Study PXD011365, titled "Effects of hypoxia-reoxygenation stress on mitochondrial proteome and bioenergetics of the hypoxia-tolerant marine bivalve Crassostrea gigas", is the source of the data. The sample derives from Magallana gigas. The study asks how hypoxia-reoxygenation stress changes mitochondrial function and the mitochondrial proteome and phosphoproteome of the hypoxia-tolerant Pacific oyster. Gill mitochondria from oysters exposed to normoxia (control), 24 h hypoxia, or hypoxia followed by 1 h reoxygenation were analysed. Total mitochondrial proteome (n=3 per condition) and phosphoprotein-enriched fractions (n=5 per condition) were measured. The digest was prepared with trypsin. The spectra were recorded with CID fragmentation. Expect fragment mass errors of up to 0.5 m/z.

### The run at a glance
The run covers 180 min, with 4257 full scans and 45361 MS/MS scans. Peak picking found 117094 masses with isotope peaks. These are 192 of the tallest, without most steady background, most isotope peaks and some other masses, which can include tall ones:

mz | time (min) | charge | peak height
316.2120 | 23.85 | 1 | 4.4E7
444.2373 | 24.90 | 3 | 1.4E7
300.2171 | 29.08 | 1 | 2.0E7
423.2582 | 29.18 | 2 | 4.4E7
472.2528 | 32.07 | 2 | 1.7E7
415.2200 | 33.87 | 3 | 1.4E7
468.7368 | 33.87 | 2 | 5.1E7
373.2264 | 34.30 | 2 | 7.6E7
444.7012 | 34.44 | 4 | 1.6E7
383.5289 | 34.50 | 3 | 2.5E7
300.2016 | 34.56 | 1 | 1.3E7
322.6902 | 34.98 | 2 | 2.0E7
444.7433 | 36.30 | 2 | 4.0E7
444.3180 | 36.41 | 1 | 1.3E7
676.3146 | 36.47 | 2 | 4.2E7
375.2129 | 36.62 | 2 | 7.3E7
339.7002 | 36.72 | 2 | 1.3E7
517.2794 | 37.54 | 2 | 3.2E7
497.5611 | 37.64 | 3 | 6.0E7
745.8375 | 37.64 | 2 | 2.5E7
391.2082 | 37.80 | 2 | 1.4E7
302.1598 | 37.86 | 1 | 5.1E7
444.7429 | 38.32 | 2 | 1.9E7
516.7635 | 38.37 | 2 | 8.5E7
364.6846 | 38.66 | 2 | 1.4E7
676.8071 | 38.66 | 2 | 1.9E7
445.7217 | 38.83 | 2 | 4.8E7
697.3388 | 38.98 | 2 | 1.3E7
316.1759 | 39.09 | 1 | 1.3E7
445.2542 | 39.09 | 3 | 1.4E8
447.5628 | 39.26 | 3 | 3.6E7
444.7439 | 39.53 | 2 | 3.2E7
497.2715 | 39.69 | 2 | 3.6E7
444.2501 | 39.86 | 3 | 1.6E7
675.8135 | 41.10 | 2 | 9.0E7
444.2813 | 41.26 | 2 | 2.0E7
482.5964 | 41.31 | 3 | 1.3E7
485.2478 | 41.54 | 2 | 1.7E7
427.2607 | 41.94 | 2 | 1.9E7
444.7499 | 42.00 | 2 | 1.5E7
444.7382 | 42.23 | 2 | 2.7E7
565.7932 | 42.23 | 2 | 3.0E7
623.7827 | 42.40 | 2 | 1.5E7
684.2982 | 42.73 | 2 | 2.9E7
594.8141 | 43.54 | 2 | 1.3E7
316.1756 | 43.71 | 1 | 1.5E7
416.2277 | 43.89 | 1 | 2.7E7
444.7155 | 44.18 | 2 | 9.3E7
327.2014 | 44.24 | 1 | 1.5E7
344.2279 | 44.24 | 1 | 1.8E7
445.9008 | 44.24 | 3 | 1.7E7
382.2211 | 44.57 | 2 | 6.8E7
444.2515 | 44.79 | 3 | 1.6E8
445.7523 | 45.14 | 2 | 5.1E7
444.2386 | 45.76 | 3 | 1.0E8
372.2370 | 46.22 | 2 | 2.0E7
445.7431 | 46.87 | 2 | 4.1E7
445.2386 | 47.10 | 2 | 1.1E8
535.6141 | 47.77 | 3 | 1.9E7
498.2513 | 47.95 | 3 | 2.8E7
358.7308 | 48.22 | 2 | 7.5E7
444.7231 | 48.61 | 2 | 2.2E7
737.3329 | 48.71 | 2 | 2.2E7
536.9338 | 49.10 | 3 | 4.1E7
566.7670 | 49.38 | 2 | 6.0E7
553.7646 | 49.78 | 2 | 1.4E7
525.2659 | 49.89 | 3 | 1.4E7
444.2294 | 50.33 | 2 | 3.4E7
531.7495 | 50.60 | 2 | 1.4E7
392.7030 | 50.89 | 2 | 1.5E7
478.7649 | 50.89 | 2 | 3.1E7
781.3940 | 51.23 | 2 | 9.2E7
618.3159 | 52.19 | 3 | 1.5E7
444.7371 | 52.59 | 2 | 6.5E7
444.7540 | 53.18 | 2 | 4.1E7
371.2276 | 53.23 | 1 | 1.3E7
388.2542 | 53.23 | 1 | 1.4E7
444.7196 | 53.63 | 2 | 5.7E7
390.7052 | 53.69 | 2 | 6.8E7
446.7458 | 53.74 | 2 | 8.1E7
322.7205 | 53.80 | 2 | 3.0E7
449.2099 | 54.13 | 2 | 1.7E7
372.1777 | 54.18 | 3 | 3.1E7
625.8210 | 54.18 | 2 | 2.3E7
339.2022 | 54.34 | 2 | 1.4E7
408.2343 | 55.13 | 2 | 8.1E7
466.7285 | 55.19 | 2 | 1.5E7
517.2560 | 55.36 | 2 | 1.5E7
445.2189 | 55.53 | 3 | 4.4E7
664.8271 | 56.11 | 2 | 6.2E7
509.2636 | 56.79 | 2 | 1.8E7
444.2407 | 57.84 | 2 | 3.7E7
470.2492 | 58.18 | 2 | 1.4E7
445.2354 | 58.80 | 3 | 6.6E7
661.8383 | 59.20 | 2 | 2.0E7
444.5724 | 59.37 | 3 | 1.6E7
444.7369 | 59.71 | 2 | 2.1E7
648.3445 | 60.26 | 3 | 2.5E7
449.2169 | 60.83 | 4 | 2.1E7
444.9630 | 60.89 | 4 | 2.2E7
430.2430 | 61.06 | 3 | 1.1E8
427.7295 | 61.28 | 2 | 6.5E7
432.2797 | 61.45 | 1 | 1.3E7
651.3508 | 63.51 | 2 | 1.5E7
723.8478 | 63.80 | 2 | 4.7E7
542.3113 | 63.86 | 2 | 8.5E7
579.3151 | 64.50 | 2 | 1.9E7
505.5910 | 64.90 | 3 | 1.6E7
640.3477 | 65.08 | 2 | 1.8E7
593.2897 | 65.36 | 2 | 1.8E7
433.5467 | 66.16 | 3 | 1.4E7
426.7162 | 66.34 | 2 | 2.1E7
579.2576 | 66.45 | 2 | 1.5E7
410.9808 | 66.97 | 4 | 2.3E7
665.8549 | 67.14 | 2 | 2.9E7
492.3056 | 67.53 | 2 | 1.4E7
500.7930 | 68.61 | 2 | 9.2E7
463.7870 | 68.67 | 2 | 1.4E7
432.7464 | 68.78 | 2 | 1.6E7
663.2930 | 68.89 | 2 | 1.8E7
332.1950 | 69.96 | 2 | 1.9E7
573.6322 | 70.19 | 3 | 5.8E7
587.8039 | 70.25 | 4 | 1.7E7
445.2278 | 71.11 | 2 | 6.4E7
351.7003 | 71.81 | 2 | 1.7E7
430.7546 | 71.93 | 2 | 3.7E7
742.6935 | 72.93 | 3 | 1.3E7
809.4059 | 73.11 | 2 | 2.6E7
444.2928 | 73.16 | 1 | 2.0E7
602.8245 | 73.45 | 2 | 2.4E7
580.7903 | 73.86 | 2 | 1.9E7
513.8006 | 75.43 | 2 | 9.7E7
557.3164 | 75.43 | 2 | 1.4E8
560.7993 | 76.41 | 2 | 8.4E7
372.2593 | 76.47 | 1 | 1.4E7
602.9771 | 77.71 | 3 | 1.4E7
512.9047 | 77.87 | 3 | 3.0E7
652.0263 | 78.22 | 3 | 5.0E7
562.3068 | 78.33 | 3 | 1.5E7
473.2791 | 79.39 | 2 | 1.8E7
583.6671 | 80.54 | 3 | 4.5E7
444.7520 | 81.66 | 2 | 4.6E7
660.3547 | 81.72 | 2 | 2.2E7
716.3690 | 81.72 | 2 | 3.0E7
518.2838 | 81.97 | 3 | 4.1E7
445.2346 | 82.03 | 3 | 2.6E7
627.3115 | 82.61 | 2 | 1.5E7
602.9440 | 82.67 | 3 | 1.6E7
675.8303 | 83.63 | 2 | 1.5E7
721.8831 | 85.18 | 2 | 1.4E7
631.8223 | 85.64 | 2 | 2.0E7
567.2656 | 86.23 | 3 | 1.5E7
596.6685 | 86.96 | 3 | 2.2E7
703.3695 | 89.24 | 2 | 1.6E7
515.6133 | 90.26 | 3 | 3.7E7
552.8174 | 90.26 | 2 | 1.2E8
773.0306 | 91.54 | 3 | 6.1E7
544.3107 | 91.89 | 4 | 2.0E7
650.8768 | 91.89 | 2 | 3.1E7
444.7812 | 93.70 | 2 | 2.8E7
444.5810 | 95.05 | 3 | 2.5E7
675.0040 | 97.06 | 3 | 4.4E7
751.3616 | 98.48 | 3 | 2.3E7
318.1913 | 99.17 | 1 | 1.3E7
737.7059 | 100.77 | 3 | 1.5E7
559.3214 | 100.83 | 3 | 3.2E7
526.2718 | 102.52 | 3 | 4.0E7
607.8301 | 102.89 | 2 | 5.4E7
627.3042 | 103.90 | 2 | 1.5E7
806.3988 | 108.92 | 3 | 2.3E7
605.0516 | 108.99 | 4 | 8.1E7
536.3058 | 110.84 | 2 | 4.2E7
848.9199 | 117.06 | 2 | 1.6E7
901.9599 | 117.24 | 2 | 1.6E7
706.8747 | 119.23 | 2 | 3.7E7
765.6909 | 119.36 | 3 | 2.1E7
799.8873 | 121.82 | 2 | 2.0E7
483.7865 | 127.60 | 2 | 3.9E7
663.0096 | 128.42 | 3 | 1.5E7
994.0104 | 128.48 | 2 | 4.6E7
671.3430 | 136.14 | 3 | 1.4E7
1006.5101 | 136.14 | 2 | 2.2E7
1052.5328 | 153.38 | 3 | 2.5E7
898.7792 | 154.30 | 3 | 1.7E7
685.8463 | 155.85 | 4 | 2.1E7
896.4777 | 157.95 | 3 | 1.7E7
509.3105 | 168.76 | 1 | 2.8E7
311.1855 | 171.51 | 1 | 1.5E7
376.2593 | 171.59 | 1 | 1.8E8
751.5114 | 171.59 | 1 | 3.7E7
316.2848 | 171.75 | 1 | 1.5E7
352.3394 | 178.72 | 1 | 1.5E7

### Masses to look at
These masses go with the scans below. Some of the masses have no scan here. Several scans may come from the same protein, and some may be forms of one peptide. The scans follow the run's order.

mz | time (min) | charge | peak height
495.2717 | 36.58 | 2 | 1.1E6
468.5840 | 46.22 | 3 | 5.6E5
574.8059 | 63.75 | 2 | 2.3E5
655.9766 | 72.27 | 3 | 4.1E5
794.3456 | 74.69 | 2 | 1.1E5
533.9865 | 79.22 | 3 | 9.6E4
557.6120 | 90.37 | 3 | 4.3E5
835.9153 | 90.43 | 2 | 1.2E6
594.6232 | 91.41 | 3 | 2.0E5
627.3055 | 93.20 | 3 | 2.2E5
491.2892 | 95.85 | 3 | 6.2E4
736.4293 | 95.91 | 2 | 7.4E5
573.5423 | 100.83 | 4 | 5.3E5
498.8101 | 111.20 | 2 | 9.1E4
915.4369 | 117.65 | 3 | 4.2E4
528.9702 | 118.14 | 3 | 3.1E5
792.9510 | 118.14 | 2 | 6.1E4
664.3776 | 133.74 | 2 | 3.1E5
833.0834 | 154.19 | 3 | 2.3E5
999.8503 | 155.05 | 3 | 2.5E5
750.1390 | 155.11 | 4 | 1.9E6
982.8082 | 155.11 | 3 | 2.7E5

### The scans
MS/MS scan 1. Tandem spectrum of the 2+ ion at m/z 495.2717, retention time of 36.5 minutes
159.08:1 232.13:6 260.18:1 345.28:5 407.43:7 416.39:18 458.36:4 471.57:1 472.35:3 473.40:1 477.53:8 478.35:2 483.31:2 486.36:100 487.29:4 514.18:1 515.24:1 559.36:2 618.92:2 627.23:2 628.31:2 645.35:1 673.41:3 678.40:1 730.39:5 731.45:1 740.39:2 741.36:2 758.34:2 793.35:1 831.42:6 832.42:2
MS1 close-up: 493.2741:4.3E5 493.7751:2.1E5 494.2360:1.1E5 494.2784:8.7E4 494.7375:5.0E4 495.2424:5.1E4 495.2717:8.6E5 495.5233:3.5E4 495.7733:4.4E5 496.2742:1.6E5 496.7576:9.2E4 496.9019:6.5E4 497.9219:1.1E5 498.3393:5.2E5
Fragment matches:
345.28 → y3 +LGR
458.36 → y4 +I
559.36 → y5 +T
673.41 → y6 +N
831.42 → y8 +TG
416.39 → y8 2+
645.35 → b7
758.34 → b8 +L
486.36 → prec-H2O 2+
832.42 → y8 isotope
Best hit: SATGNTILGR (confidence 98%)

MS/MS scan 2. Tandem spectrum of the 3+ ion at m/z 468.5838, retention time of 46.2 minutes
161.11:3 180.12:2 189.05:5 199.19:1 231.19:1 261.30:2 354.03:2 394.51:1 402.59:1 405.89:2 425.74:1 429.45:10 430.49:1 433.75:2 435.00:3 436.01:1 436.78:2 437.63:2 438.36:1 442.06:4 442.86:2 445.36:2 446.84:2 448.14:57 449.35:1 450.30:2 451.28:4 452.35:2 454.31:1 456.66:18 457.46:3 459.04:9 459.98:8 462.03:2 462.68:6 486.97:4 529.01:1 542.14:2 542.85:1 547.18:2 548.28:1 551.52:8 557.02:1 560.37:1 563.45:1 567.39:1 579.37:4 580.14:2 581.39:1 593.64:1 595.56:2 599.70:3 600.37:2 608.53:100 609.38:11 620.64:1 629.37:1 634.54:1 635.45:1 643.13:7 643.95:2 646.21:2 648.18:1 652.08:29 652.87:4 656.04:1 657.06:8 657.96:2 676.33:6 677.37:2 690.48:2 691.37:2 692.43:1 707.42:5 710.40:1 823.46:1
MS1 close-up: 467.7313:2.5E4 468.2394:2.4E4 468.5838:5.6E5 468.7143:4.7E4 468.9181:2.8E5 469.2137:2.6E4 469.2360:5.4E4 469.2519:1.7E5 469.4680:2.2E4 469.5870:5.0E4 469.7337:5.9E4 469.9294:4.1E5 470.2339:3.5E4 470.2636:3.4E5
Fragment matches:
429.45 → y7 2+
486.97 → y8 2+ +D
551.52 → y9 2+ +E
608.53 → y10 2+ +N
652.08 → y11 2+ +S
189.05 → b2 +TS
547.18 → b5 +NED
646.21 → b6 +V
161.11 → a2
462.68 → prec-H2O 3+
Best hit: TSNEDVQKEILK (confidence 99%)

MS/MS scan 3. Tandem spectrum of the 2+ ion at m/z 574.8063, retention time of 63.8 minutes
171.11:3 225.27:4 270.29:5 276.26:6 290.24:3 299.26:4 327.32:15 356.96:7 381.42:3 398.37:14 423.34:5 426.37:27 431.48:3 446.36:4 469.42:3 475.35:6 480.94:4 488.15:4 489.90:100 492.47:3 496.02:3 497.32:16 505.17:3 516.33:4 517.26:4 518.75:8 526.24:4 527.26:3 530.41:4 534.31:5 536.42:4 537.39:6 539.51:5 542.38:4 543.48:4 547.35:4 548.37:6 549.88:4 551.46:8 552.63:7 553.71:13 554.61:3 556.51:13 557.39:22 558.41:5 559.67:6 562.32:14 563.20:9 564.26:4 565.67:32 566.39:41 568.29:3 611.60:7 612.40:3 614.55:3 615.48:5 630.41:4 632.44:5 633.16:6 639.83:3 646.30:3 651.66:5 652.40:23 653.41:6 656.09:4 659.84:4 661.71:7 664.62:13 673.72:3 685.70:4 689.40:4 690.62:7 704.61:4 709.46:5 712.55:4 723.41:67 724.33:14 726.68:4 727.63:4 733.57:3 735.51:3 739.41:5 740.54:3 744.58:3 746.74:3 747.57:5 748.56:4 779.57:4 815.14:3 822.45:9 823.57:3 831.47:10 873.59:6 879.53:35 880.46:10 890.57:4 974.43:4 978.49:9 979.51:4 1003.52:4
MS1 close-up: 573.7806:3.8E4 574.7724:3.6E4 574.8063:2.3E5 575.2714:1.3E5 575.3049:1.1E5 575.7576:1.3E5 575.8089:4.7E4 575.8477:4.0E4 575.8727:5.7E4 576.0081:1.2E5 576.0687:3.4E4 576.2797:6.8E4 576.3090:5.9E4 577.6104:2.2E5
Fragment matches:
276.26 → y2 +TR
423.34 → y3 +F
537.39 → y4 +N
652.40 → y5 +D
723.41 → y6 +A
822.45 → y7 +V
879.53 → y8 +G
978.49 → y9 +V
489.90 → y9 2+
171.11 → b2 +AV
270.29 → b3 +V
327.32 → b4 +G
426.37 → b5 +V
497.32 → b6 +A
873.59 → b9 +DNF
709.46 → b8-NH3
299.26 → a4
398.37 → a5
565.67 → prec-H2O 2+
653.41 → y5 isotope
724.33 → y6 isotope
823.57 → y7 isotope
880.46 → y8 isotope
979.51 → y9 isotope
Best hit: AVVGVADNFTR (confidence 99%)

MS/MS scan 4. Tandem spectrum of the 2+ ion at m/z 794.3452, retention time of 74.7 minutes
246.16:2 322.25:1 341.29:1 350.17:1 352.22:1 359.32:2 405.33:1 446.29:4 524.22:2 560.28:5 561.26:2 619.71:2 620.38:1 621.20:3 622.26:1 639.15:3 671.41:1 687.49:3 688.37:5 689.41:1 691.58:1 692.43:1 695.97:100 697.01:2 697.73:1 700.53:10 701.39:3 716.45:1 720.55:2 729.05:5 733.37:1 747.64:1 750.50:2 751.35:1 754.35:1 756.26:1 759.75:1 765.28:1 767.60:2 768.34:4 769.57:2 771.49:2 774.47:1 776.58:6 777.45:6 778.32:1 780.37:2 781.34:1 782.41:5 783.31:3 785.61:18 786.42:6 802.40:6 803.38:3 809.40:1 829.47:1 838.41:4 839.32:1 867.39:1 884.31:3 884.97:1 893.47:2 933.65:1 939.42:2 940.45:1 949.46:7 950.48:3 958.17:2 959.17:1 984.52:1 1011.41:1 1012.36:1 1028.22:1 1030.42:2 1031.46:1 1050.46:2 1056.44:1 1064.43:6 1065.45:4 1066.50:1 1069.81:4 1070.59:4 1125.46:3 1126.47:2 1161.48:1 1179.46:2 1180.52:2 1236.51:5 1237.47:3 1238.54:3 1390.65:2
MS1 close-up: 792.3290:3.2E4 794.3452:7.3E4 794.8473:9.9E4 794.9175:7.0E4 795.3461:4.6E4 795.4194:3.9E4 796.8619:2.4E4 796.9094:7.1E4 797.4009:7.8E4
Fragment matches:
359.32 → y3 +IAR
446.29 → y4 +S
560.28 → y5 +N
688.37 → y6 +Q
802.40 → y7 +N
949.46 → y8 +F
1064.43 → y9 +D
1236.51 → y11 +GD
700.53 → y12 2+ +Y
729.05 → y13 2+ +G
524.22 → b5
639.15 → b6 +D
621.20 → b6-H2O
768.34 → b7-H2O
1125.46 → b10-NH3
785.61 → prec-H2O 2+
561.26 → y5 isotope
622.26 → b6-H2O isotope
689.41 → y6 isotope
803.38 → y7 isotope
950.48 → y8 isotope
1065.45 → y9 isotope
1126.47 → b10-NH3 isotope
1237.47 → y11 isotope
Best hit: MGYGDDFNQNSIAR (confidence 99%)

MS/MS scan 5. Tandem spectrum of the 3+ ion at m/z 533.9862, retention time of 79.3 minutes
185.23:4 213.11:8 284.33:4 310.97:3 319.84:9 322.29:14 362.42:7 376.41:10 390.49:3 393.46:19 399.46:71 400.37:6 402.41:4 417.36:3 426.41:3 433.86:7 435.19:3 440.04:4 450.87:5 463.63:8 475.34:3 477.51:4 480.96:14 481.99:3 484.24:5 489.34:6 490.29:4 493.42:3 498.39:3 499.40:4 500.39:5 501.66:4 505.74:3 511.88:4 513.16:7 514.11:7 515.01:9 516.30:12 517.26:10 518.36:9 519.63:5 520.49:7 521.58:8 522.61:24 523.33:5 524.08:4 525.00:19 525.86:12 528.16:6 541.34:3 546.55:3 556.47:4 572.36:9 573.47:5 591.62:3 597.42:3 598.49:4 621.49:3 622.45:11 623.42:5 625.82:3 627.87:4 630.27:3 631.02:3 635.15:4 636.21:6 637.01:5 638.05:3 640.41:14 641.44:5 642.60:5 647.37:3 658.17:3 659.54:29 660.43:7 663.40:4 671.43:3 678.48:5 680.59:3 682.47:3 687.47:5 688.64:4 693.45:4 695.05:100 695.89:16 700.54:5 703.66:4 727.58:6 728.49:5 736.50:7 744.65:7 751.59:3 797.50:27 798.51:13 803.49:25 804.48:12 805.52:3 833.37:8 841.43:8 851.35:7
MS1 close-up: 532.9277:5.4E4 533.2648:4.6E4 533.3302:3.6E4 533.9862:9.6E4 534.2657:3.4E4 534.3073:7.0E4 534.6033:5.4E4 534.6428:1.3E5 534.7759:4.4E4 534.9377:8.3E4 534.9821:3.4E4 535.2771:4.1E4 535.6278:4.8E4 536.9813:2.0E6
Fragment matches:
572.36 → y6
700.54 → y7 +Q
797.50 → y8 +P
399.46 → y8 2+
480.96 → y9 2+ +Y
640.41 → b6
803.49 → b7 +Y
515.01 → b9 2+ +PQ
622.45 → b6-H2O
393.46 → b7-H2O 2+
641.44 → b6 isotope
798.51 → y8 isotope
804.48 → b7 isotope
Best hit: KLSPITYPQGLALAK (confidence 99%)

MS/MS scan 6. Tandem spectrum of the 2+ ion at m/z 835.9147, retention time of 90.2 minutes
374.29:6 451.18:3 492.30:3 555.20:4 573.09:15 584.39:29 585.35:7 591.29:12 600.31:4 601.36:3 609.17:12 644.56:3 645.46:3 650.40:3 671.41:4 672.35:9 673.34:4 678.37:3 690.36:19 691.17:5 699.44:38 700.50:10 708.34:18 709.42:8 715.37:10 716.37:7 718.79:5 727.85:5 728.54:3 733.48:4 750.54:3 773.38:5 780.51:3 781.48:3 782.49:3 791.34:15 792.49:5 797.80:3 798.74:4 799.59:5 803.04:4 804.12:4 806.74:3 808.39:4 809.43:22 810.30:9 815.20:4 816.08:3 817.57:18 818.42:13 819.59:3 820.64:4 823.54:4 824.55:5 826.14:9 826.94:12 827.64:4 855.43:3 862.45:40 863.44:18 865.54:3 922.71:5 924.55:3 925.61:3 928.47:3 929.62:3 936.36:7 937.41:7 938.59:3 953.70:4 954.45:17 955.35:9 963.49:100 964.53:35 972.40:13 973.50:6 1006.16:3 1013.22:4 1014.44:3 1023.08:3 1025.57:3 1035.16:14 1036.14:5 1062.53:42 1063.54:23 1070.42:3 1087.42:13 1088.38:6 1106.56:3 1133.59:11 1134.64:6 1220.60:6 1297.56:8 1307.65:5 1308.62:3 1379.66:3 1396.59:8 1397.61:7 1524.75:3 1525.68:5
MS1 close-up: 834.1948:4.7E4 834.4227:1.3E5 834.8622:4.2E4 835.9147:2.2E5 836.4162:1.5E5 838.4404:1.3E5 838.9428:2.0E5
Fragment matches:
374.29 → y3 +VQK
584.39 → y5 +PI
699.44 → y6 +D
862.45 → y7 +Y
963.49 → y8 +T
1062.53 → y9 +V
1133.59 → y10 +A
1220.60 → y11 +S
1307.65 → y12 +S
727.85 → y13 2+ +F
451.18 → b4
609.17 → b6 +SA
708.34 → b7 +V
809.43 → b8 +T
972.40 → b9 +Y
1087.42 → b10 +D
1297.56 → b12 +PI
1396.59 → b13 +V
1524.75 → b14 +Q
591.29 → b6-H2O
690.36 → b7-H2O
791.34 → b8-H2O
954.45 → b9-H2O
826.94 → prec-H2O 2+
585.35 → y5 isotope
691.17 → b7-H2O isotope
700.50 → y6 isotope
709.42 → b7 isotope
810.30 → b8 isotope
863.44 → y7 isotope
955.35 → b9-H2O isotope
964.53 → y8 isotope
973.50 → b9 isotope
1063.54 → y9 isotope
1088.38 → b10 isotope
1134.64 → y10 isotope
1308.62 → y12 isotope
1397.61 → b13 isotope
Best hit: SEFSSAVTYDPIVQK (confidence 99%)

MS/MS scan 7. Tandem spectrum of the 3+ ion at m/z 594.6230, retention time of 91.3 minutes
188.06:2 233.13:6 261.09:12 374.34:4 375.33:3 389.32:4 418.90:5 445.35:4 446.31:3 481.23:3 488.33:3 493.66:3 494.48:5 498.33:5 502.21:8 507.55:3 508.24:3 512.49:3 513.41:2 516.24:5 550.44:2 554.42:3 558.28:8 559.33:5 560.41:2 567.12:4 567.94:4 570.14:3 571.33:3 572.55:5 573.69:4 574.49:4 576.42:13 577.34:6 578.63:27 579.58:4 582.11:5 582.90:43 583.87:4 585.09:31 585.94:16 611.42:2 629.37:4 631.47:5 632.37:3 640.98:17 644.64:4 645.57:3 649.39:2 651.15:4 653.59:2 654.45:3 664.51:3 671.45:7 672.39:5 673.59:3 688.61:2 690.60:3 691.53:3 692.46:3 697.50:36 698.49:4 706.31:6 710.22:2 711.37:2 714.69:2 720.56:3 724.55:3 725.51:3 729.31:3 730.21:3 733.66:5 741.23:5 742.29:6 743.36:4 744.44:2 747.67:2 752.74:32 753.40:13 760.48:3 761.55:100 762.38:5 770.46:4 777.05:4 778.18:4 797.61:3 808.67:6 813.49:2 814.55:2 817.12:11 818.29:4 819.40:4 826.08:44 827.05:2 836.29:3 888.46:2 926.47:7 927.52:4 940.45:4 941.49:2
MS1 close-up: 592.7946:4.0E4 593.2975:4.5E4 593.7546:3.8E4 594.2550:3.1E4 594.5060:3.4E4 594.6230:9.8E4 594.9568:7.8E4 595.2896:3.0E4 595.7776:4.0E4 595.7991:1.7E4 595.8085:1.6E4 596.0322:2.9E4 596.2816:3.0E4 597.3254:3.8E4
Fragment matches:
640.98 → y10 2+
697.50 → y11 2+ +L
761.55 → y12 2+ +Q
826.08 → y13 2+ +E
261.09 → b2 +ME
502.21 → b4 +QL
817.12 → y13-H2O 2+
576.42 → y9 2+ or b9 2+
Best hit: MEQLEQNMFNELKK (confidence 99%)

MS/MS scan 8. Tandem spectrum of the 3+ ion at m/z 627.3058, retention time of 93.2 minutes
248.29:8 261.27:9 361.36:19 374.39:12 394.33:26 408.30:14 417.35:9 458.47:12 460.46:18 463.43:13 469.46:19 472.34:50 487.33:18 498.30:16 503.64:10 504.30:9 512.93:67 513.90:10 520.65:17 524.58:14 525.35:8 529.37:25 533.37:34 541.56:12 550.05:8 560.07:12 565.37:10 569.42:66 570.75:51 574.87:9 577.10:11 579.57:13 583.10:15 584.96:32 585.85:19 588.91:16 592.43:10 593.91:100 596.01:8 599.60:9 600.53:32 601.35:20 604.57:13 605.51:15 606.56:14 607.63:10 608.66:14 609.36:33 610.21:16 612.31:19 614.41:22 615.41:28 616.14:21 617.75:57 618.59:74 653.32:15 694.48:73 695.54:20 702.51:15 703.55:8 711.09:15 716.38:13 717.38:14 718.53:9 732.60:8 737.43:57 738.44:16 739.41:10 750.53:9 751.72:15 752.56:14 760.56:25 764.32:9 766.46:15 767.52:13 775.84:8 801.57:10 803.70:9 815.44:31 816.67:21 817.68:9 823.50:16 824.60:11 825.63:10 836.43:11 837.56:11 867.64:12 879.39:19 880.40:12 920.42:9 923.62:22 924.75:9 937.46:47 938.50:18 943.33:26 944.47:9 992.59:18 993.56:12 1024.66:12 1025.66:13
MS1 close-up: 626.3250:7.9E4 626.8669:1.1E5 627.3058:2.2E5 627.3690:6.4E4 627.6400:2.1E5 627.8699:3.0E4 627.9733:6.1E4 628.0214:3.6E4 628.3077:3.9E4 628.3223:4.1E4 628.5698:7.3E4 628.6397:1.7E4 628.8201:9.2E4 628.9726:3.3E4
Fragment matches:
248.29 → y2 +TK
361.36 → y3 +I
694.48 → y6 +AYV
823.50 → y7 +E
937.46 → y8 +N
469.46 → y8 2+
533.37 → y9 2+ +Q
716.38 → b6
815.44 → b7 +V
472.34 → b8 2+ +Q
529.37 → b9 2+ +N
593.91 → b10 2+ +E
711.09 → b12 2+ +AY
760.56 → b13 2+ +V
867.64 → b15 2+ +IT
584.96 → b10-H2O 2+
695.54 → y6 isotope
824.60 → y7 isotope
938.50 → y8 isotope
Best hit: DDVRDDVQNEAYVITK (confidence 99%)

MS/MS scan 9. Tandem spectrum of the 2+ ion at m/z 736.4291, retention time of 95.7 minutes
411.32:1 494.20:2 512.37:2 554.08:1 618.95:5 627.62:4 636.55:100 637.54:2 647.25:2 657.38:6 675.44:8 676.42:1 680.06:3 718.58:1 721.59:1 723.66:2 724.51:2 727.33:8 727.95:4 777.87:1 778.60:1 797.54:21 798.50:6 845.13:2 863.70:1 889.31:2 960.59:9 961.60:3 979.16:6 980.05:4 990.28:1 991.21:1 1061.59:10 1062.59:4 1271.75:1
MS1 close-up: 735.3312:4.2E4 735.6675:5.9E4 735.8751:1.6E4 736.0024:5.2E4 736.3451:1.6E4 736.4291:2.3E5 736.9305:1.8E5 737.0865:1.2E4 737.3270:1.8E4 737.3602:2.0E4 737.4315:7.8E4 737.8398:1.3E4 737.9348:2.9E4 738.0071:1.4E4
Compared with scan 5, the neutral mass is about 128.09 Da lighter. Shared peaks include scan 5's y8. Moved by the same mass: scan 5's b6 to 512.37 (b5 here), b7 to 675.44 (b6 here).
Fragment matches:
797.54 → y8
960.59 → y9 +Y
1061.59 → y10 +T
636.55 → y12 2+ +PI
680.06 → y13 2+ +S
411.32 → b4
512.37 → b5 +T
675.44 → b6 +Y
627.62 → y12-H2O 2+
657.38 → b6-H2O
727.33 → prec-H2O 2+
676.42 → b6 isotope
798.50 → y8 isotope
961.60 → y9 isotope
1062.59 → y10 isotope
Best hit: LSPITYPQGLALAK (confidence 90%)

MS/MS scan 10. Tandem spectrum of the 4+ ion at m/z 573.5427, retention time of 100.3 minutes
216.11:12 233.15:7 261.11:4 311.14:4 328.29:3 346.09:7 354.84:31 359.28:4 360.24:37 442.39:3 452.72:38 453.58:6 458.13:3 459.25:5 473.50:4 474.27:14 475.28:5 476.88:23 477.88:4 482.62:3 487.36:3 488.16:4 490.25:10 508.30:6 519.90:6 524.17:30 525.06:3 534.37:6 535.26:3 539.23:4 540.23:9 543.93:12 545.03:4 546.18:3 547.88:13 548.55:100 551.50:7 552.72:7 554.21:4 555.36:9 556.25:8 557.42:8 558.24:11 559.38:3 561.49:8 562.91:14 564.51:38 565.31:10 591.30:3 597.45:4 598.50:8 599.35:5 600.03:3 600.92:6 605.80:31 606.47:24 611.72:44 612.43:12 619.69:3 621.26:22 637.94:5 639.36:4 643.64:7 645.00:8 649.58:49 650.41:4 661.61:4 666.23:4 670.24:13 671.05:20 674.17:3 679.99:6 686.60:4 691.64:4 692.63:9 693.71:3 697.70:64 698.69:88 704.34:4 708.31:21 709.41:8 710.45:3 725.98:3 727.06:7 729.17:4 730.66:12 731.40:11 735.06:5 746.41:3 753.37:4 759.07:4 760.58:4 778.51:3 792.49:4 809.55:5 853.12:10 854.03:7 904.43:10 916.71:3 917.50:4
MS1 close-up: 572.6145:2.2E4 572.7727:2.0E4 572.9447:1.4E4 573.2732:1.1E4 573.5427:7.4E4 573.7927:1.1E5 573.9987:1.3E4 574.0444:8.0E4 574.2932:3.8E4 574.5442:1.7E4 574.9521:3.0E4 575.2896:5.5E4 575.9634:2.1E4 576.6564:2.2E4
Fragment matches:
359.28 → y3 +LAR
474.27 → y4 +D
708.31 → y6 +PH
354.84 → y6 2+
476.88 → y8 2+ +LM
730.66 → y12 2+
853.12 → y15 2+ +SGT
649.58 → y17 3+ +LQ
698.69 → y18 3+ +F
346.09 → b3 +TPF
459.25 → b4 +L
731.40 → b7 +QSG
548.55 → b10 2+ +TTY
670.24 → b12 2+ +KD
475.28 → y4 isotope
709.41 → y6 isotope
Best hit: TPFLQSGTTYKDLMPHDLAR (confidence 99%)

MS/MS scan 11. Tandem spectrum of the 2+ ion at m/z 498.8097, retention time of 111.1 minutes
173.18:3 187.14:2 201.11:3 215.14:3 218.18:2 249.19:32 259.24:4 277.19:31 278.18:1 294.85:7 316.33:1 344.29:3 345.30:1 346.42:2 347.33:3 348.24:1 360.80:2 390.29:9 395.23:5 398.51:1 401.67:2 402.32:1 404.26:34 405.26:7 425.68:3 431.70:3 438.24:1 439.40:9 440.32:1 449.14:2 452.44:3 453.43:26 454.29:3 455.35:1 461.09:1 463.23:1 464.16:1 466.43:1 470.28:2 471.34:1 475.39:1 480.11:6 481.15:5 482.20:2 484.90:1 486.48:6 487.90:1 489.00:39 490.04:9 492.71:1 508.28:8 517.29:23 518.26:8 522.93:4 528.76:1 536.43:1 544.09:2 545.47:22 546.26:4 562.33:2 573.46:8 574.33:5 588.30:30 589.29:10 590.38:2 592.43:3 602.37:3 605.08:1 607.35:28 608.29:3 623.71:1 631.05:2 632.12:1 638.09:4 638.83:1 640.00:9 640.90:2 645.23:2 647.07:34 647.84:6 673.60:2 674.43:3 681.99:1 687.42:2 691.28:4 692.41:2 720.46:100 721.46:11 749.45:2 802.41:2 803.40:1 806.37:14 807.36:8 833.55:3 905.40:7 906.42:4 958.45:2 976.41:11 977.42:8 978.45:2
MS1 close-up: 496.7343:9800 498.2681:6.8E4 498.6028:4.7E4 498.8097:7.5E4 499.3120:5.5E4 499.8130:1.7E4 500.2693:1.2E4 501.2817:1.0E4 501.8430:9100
Fragment matches:
395.23 → y3 +FTK
508.28 → y4 +L
607.35 → y5 +V
720.46 → y6 +I
833.55 → y7 +L
277.19 → b2 +YL
390.29 → b3 +I
602.37 → b5 +VL
259.24 → b2-H2O
249.19 → a2
608.29 → y5 isotope
721.46 → y6 isotope
Best hit: YLIVLFTK (confidence 99%)

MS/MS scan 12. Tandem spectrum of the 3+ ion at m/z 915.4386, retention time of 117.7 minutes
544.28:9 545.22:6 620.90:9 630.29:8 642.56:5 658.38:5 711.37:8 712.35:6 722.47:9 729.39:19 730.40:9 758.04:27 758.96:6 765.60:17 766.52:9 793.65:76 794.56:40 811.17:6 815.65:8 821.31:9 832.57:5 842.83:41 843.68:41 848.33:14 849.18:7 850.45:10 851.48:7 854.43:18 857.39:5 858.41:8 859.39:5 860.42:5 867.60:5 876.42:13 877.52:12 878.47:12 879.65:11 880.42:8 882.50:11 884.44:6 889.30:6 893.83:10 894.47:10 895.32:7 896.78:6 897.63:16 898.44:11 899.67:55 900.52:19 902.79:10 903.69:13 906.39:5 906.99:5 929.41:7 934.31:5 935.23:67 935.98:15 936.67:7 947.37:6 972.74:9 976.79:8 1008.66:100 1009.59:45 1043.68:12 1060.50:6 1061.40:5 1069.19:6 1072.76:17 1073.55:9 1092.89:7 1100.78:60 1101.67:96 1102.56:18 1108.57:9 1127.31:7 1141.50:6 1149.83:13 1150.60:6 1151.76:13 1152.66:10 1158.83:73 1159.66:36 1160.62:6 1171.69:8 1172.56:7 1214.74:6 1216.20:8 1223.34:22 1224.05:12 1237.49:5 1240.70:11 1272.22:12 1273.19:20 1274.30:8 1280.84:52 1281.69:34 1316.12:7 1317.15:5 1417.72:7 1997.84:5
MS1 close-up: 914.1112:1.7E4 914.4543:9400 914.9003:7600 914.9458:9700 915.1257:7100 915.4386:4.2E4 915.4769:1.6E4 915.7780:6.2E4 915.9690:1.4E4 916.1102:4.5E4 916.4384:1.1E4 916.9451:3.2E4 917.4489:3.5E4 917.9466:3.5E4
Fragment matches:
857.39 → y7
793.65 → y16 2+
842.83 → y17 2+ +V
899.67 → y18 2+ +L
935.23 → y19 2+ +A
1008.66 → y20 2+ +F
1072.76 → y21 2+ +Q
1100.78 → y22 2+ +G
1158.83 → y23 2+ +D
1223.34 → y24 2+ +E
1280.84 → y25 2+ +D
854.43 → y25 3+
1316.12 → y26 2+ +A
544.28 → b5
729.39 → b7 +GQ
876.42 → b8 +F
947.37 → b9 +A
1060.50 → b10 +L
1171.69 → b24 2+
711.37 → b7-H2O
858.41 → b8-H2O
929.41 → b9-H2O
850.45 → b18-H2O 2+
906.99 → b19-H2O 2+
722.47 → y14 2+ or b14-H2O 2+
758.04 → y15 2+ or b15-H2O 2+
848.33 → a8 or y25-H2O 3+
730.40 → b7 isotope
1061.40 → b10 isotope
Best hit: LADEDGQFALVAAC(cam)AAGGIGHGM(ox)IVER (confidence 99%)

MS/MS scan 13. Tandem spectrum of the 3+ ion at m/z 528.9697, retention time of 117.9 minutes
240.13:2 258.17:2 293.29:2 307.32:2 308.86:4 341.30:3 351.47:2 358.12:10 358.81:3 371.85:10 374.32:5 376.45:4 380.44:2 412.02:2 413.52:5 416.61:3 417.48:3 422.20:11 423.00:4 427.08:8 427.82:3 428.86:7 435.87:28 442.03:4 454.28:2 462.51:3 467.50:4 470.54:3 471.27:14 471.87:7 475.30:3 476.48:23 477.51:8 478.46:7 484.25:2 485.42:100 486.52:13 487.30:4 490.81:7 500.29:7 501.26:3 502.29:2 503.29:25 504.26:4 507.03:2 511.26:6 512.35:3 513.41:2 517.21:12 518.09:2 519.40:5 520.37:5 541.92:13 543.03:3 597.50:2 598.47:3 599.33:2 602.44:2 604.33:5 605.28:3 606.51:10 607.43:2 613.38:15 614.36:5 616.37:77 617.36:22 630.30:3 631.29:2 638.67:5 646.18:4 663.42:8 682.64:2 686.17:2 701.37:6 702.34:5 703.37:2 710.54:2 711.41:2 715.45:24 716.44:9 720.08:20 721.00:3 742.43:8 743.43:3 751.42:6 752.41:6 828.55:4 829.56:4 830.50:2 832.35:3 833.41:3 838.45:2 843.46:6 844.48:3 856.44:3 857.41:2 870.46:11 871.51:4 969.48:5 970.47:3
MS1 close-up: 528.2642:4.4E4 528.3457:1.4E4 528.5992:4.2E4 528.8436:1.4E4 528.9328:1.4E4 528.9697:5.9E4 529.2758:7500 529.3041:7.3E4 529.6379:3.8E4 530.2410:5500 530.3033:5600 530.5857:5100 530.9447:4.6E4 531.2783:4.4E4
Fragment matches:
374.32 → y3 +NIK
503.29 → y4 +E
616.37 → y5 +L
715.45 → y6 +V
358.12 → y6 2+
843.46 → y7 +Q
422.20 → y7 2+
500.29 → b4
613.38 → b5 +I
371.85 → b6 2+ +E
870.46 → b7 +Q
435.87 → b7 2+
969.48 → b8 +V
485.42 → b8 2+
541.92 → b9 2+ +L
606.51 → b10 2+ +E
720.08 → b12 2+ +NI
476.48 → b8-H2O 2+
742.43 → b6 or y12 2+
501.26 → b4 isotope
504.26 → y4 isotope
614.36 → b5 isotope
617.36 → y5 isotope
716.44 → y6 isotope
844.48 → y7 isotope
871.51 → b7 isotope
970.47 → b8 isotope
Best hit: TREIIEQVLENIK (confidence 99%)

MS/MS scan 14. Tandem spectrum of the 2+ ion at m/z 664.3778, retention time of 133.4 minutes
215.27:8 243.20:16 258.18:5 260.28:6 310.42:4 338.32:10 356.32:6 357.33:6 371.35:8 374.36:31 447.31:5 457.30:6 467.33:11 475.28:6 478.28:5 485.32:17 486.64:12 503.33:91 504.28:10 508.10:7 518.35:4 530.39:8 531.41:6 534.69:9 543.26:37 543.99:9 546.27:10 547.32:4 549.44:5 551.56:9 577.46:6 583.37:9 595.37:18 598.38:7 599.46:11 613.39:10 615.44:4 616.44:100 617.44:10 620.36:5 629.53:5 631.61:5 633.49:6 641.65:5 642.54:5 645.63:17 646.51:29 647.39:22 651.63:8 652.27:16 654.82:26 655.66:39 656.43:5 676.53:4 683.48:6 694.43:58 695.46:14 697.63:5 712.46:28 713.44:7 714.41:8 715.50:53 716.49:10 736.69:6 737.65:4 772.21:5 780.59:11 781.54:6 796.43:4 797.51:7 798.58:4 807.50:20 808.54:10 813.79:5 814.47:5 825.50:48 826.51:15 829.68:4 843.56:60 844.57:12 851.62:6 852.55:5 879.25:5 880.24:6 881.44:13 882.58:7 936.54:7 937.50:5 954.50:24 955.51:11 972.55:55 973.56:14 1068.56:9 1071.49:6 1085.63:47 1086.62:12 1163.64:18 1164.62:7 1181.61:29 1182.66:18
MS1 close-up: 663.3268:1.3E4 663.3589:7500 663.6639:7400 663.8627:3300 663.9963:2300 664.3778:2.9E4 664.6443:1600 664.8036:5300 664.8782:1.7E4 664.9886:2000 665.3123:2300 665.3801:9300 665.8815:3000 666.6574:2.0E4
Relative to scan 13, this peptide measures about 257.15 Da lighter. Shared peaks include scan 13's y3, y4, y5, y6 and y7. Moved by the same mass: that scan's b4 to 243.20 (b2 here), b7 to 613.39 (b5 here), b8 to 712.46 (b6 here).
Fragment matches:
260.28 → y2 +IK
374.36 → y3 +N
503.33 → y4 +E
616.44 → y5 +L
715.50 → y6 +V
843.56 → y7 +Q
972.55 → y8 +E
1085.63 → y9 +I
543.26 → y9 2+
243.20 → b2 +EI
485.32 → b4 +IE
613.39 → b5 +Q
712.46 → b6 +V
825.50 → b7 +L
954.50 → b8 +E
1068.56 → b9 +N
1181.61 → b10 +I
598.38 → y5-H2O
338.32 → b3-H2O
467.33 → b4-H2O
595.37 → b5-H2O
694.43 → b6-H2O
807.50 → b7-H2O
936.54 → b8-H2O
1163.64 → b10-H2O
215.27 → a2
457.30 → a4
797.51 → a7
655.66 → prec-H2O 2+
504.28 → y4 isotope
617.44 → y5 isotope
713.44 → b6 isotope
716.49 → y6 isotope
844.57 → y7 isotope
955.51 → b8 isotope
973.56 → y8 isotope
1086.62 → y9 isotope
1182.66 → b10 isotope
Best hit: EIIEQVLENIK (confidence 99%)

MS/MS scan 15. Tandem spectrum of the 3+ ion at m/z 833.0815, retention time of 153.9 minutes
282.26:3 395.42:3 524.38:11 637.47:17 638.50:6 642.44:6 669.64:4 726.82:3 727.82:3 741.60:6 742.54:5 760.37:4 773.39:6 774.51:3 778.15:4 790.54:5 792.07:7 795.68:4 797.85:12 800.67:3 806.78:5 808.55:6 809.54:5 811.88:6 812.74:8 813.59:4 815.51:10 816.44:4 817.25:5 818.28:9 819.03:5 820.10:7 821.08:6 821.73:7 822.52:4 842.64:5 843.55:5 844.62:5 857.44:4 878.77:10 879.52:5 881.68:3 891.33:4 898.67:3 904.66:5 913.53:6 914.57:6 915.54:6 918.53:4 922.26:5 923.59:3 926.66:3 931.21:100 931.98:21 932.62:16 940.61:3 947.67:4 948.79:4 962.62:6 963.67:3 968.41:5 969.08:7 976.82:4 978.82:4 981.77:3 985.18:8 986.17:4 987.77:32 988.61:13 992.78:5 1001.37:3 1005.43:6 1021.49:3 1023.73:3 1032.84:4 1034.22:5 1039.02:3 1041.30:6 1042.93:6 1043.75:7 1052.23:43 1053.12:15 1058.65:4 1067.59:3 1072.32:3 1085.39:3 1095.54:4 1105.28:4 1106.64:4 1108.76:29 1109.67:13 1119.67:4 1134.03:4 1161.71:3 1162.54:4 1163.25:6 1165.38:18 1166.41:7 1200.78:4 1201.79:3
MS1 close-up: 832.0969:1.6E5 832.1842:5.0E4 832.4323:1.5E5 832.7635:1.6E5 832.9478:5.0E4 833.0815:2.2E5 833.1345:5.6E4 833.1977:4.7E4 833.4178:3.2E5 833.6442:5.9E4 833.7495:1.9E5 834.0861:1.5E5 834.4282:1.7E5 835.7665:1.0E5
Fragment matches:
642.44 → y6
773.39 → y7 +M
1058.65 → y10 +GEV
931.21 → y18 2+
987.77 → y19 2+ +I
1052.23 → y20 2+ +E
1108.76 → y21 2+ +L
1165.38 → y22 2+ +L
282.26 → b3 +PAL
395.42 → b4 +L
524.38 → b5 +E
637.47 → b6 +I
904.66 → b9 +PAV
638.50 → b6 isotope
774.51 → y7 isotope
Best hit: PALLEIPAVAEFSTGEVMGHSADR (confidence 99%)

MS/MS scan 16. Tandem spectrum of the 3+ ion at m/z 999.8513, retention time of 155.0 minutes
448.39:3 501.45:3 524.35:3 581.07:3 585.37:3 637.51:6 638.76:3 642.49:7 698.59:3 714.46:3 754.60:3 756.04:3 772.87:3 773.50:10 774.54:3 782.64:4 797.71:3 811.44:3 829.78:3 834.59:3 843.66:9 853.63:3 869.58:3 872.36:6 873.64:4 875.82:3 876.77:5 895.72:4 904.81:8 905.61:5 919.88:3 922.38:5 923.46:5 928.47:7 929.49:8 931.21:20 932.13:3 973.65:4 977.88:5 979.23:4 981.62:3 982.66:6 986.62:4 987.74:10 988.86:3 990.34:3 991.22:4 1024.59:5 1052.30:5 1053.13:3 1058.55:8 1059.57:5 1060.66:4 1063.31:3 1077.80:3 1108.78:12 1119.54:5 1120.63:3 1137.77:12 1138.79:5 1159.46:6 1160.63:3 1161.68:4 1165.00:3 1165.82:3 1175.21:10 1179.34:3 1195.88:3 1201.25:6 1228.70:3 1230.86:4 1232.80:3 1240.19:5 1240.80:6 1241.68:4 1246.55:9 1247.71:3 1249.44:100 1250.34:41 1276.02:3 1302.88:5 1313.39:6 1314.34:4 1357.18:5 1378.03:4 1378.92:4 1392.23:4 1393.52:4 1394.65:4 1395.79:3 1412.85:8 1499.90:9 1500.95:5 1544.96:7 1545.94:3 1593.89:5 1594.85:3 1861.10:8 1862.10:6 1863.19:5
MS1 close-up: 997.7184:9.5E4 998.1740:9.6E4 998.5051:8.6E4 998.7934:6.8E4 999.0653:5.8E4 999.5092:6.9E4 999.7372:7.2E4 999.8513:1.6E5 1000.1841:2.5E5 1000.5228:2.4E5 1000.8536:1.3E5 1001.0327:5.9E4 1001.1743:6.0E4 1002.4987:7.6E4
Relative to scan 15, the neutral mass is about 500.31 Da heavier. The peaks in common include that scan's y6, y7, y10, y18 2+, y19 2+, y20 2+ and y21 2+. Moved by the same mass: scan 15's b3 to 782.64 (b8 here), b4 to 895.72 (b9 here), b5 to 1024.59 (b10 here), b6 to 1137.77 (b11 here).
Fragment matches:
585.37 → y5
642.49 → y6 +G
773.50 → y7 +M
872.36 → y8 +V
1058.55 → y10 +GE
1159.46 → y11 +T
1246.55 → y12 +S
1593.89 → y15 +AEF
931.21 → y18 2+ +PAV
987.74 → y19 2+ +I
1052.30 → y20 2+ +E
1108.78 → y21 2+ +L
1249.44 → y24 2+ +PAL
1313.39 → y25 2+ +K
1392.23 → y27 2+ +AS
782.64 → b8
895.72 → b9 +L
1024.59 → b10 +E
1137.77 → b11 +I
876.77 → b17 2+
774.54 → y7 isotope
1059.57 → y10 isotope
1138.79 → b11 isotope
1160.63 → y11 isotope
1247.71 → y12 isotope
1594.85 → y15 isotope
Best hit: TLASKPALLEIPAVAEFSTGEVMGHSADR (confidence 99%)

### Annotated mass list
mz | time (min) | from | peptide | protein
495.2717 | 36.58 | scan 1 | SATGNTILGR | GTPase IMAP family member 4 (K1PF90)
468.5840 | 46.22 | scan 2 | TSNEDVQKEILK | GTPase IMAP family member 4 (K1PF90)
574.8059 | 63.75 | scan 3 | AVVGVADNFTR | Peroxisomal membrane protein PEX13 (K1PNM8)
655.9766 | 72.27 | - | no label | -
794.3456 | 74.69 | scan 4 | MGYGDDFNQNSIAR | Peroxisomal membrane protein PEX13 (K1PNM8)
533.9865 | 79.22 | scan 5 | KLSPITYPQGLALAK | Ras-related C3 botulinum toxin substrate 1 (K1RGQ0)
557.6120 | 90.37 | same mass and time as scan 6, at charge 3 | SEFSSAVTYDPIVQK | 28S ribosomal protein S7, mitochondrial (K1QWE2)
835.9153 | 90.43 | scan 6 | SEFSSAVTYDPIVQK | 28S ribosomal protein S7, mitochondrial (K1QWE2)
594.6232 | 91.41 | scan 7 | MEQLEQNMFNELKK | GTPase IMAP family member 4 (K1PF90)
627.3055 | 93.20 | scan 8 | DDVRDDVQNEAYVITK | GTPase IMAP family member 4 (K1PF90)
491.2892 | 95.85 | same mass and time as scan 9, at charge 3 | LSPITYPQGLALAK | Ras-related C3 botulinum toxin substrate 1 (K1RGQ0)
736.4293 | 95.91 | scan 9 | LSPITYPQGLALAK | Ras-related C3 botulinum toxin substrate 1 (K1RGQ0)
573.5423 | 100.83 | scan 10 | TPFLQSGTTYKDLMPHDLAR | acetyl-CoA C-acyltransferase (A0A8W8KQB7)
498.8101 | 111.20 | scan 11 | YLIVLFTK | GTPase IMAP family member 4 (K1PF90)
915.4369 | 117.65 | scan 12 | LADEDGQFALVAAC(cam)AAGGIGHGM(ox)IVER | acetyl-CoA C-acyltransferase (A0A8W8KQB7)
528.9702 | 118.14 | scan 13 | TREIIEQVLENIK | 28S ribosomal protein S7, mitochondrial (K1QWE2)
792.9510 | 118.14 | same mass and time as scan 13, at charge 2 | TREIIEQVLENIK | 28S ribosomal protein S7, mitochondrial (K1QWE2)
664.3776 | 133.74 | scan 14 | EIIEQVLENIK | 28S ribosomal protein S7, mitochondrial (K1QWE2)
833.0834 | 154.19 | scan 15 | PALLEIPAVAEFSTGEVMGHSADR | acetyl-CoA C-acyltransferase (A0A8W8KQB7)
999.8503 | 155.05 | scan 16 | TLASKPALLEIPAVAEFSTGEVMGHSADR | acetyl-CoA C-acyltransferase (A0A8W8KQB7)
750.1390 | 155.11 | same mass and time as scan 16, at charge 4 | TLASKPALLEIPAVAEFSTGEVMGHSADR | acetyl-CoA C-acyltransferase (A0A8W8KQB7)
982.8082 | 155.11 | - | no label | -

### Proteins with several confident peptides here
- Scans 1, 2, 7, 8 and 11: 5 peptides of GTPase IMAP family member 4 (CGI_10000709, K1PF90, Magallana gigas). These scans cover residues 21-30, 71-82, 125-132, 299-312 and 319-334 of its 362 residues.
- Scans 3 and 4: 2 peptides of Peroxisomal membrane protein PEX13 (CGI_10015570, K1PNM8, Magallana gigas). These scans cover residues 130-143 and 183-193 of its 475 residues.
- Scans 5 and 9: 2 peptides of Ras-related C3 botulinum toxin substrate 1 (CGI_10025622, K1RGQ0, Magallana gigas). These scans cover residues 133-147 of its 305 residues.
- Scans 6, 13 and 14: 3 peptides of 28S ribosomal protein S7, mitochondrial (CGI_10026789, K1QWE2, Magallana gigas). These scans cover residues 69-83 and 97-109 of its 232 residues.
- Scans 10, 12, 15 and 16: 4 peptides of acetyl-CoA C-acyltransferase (A0A8W8KQB7, Magallana gigas). These scans cover residues 53-72, 193-221 and 438-464 of its 468 residues.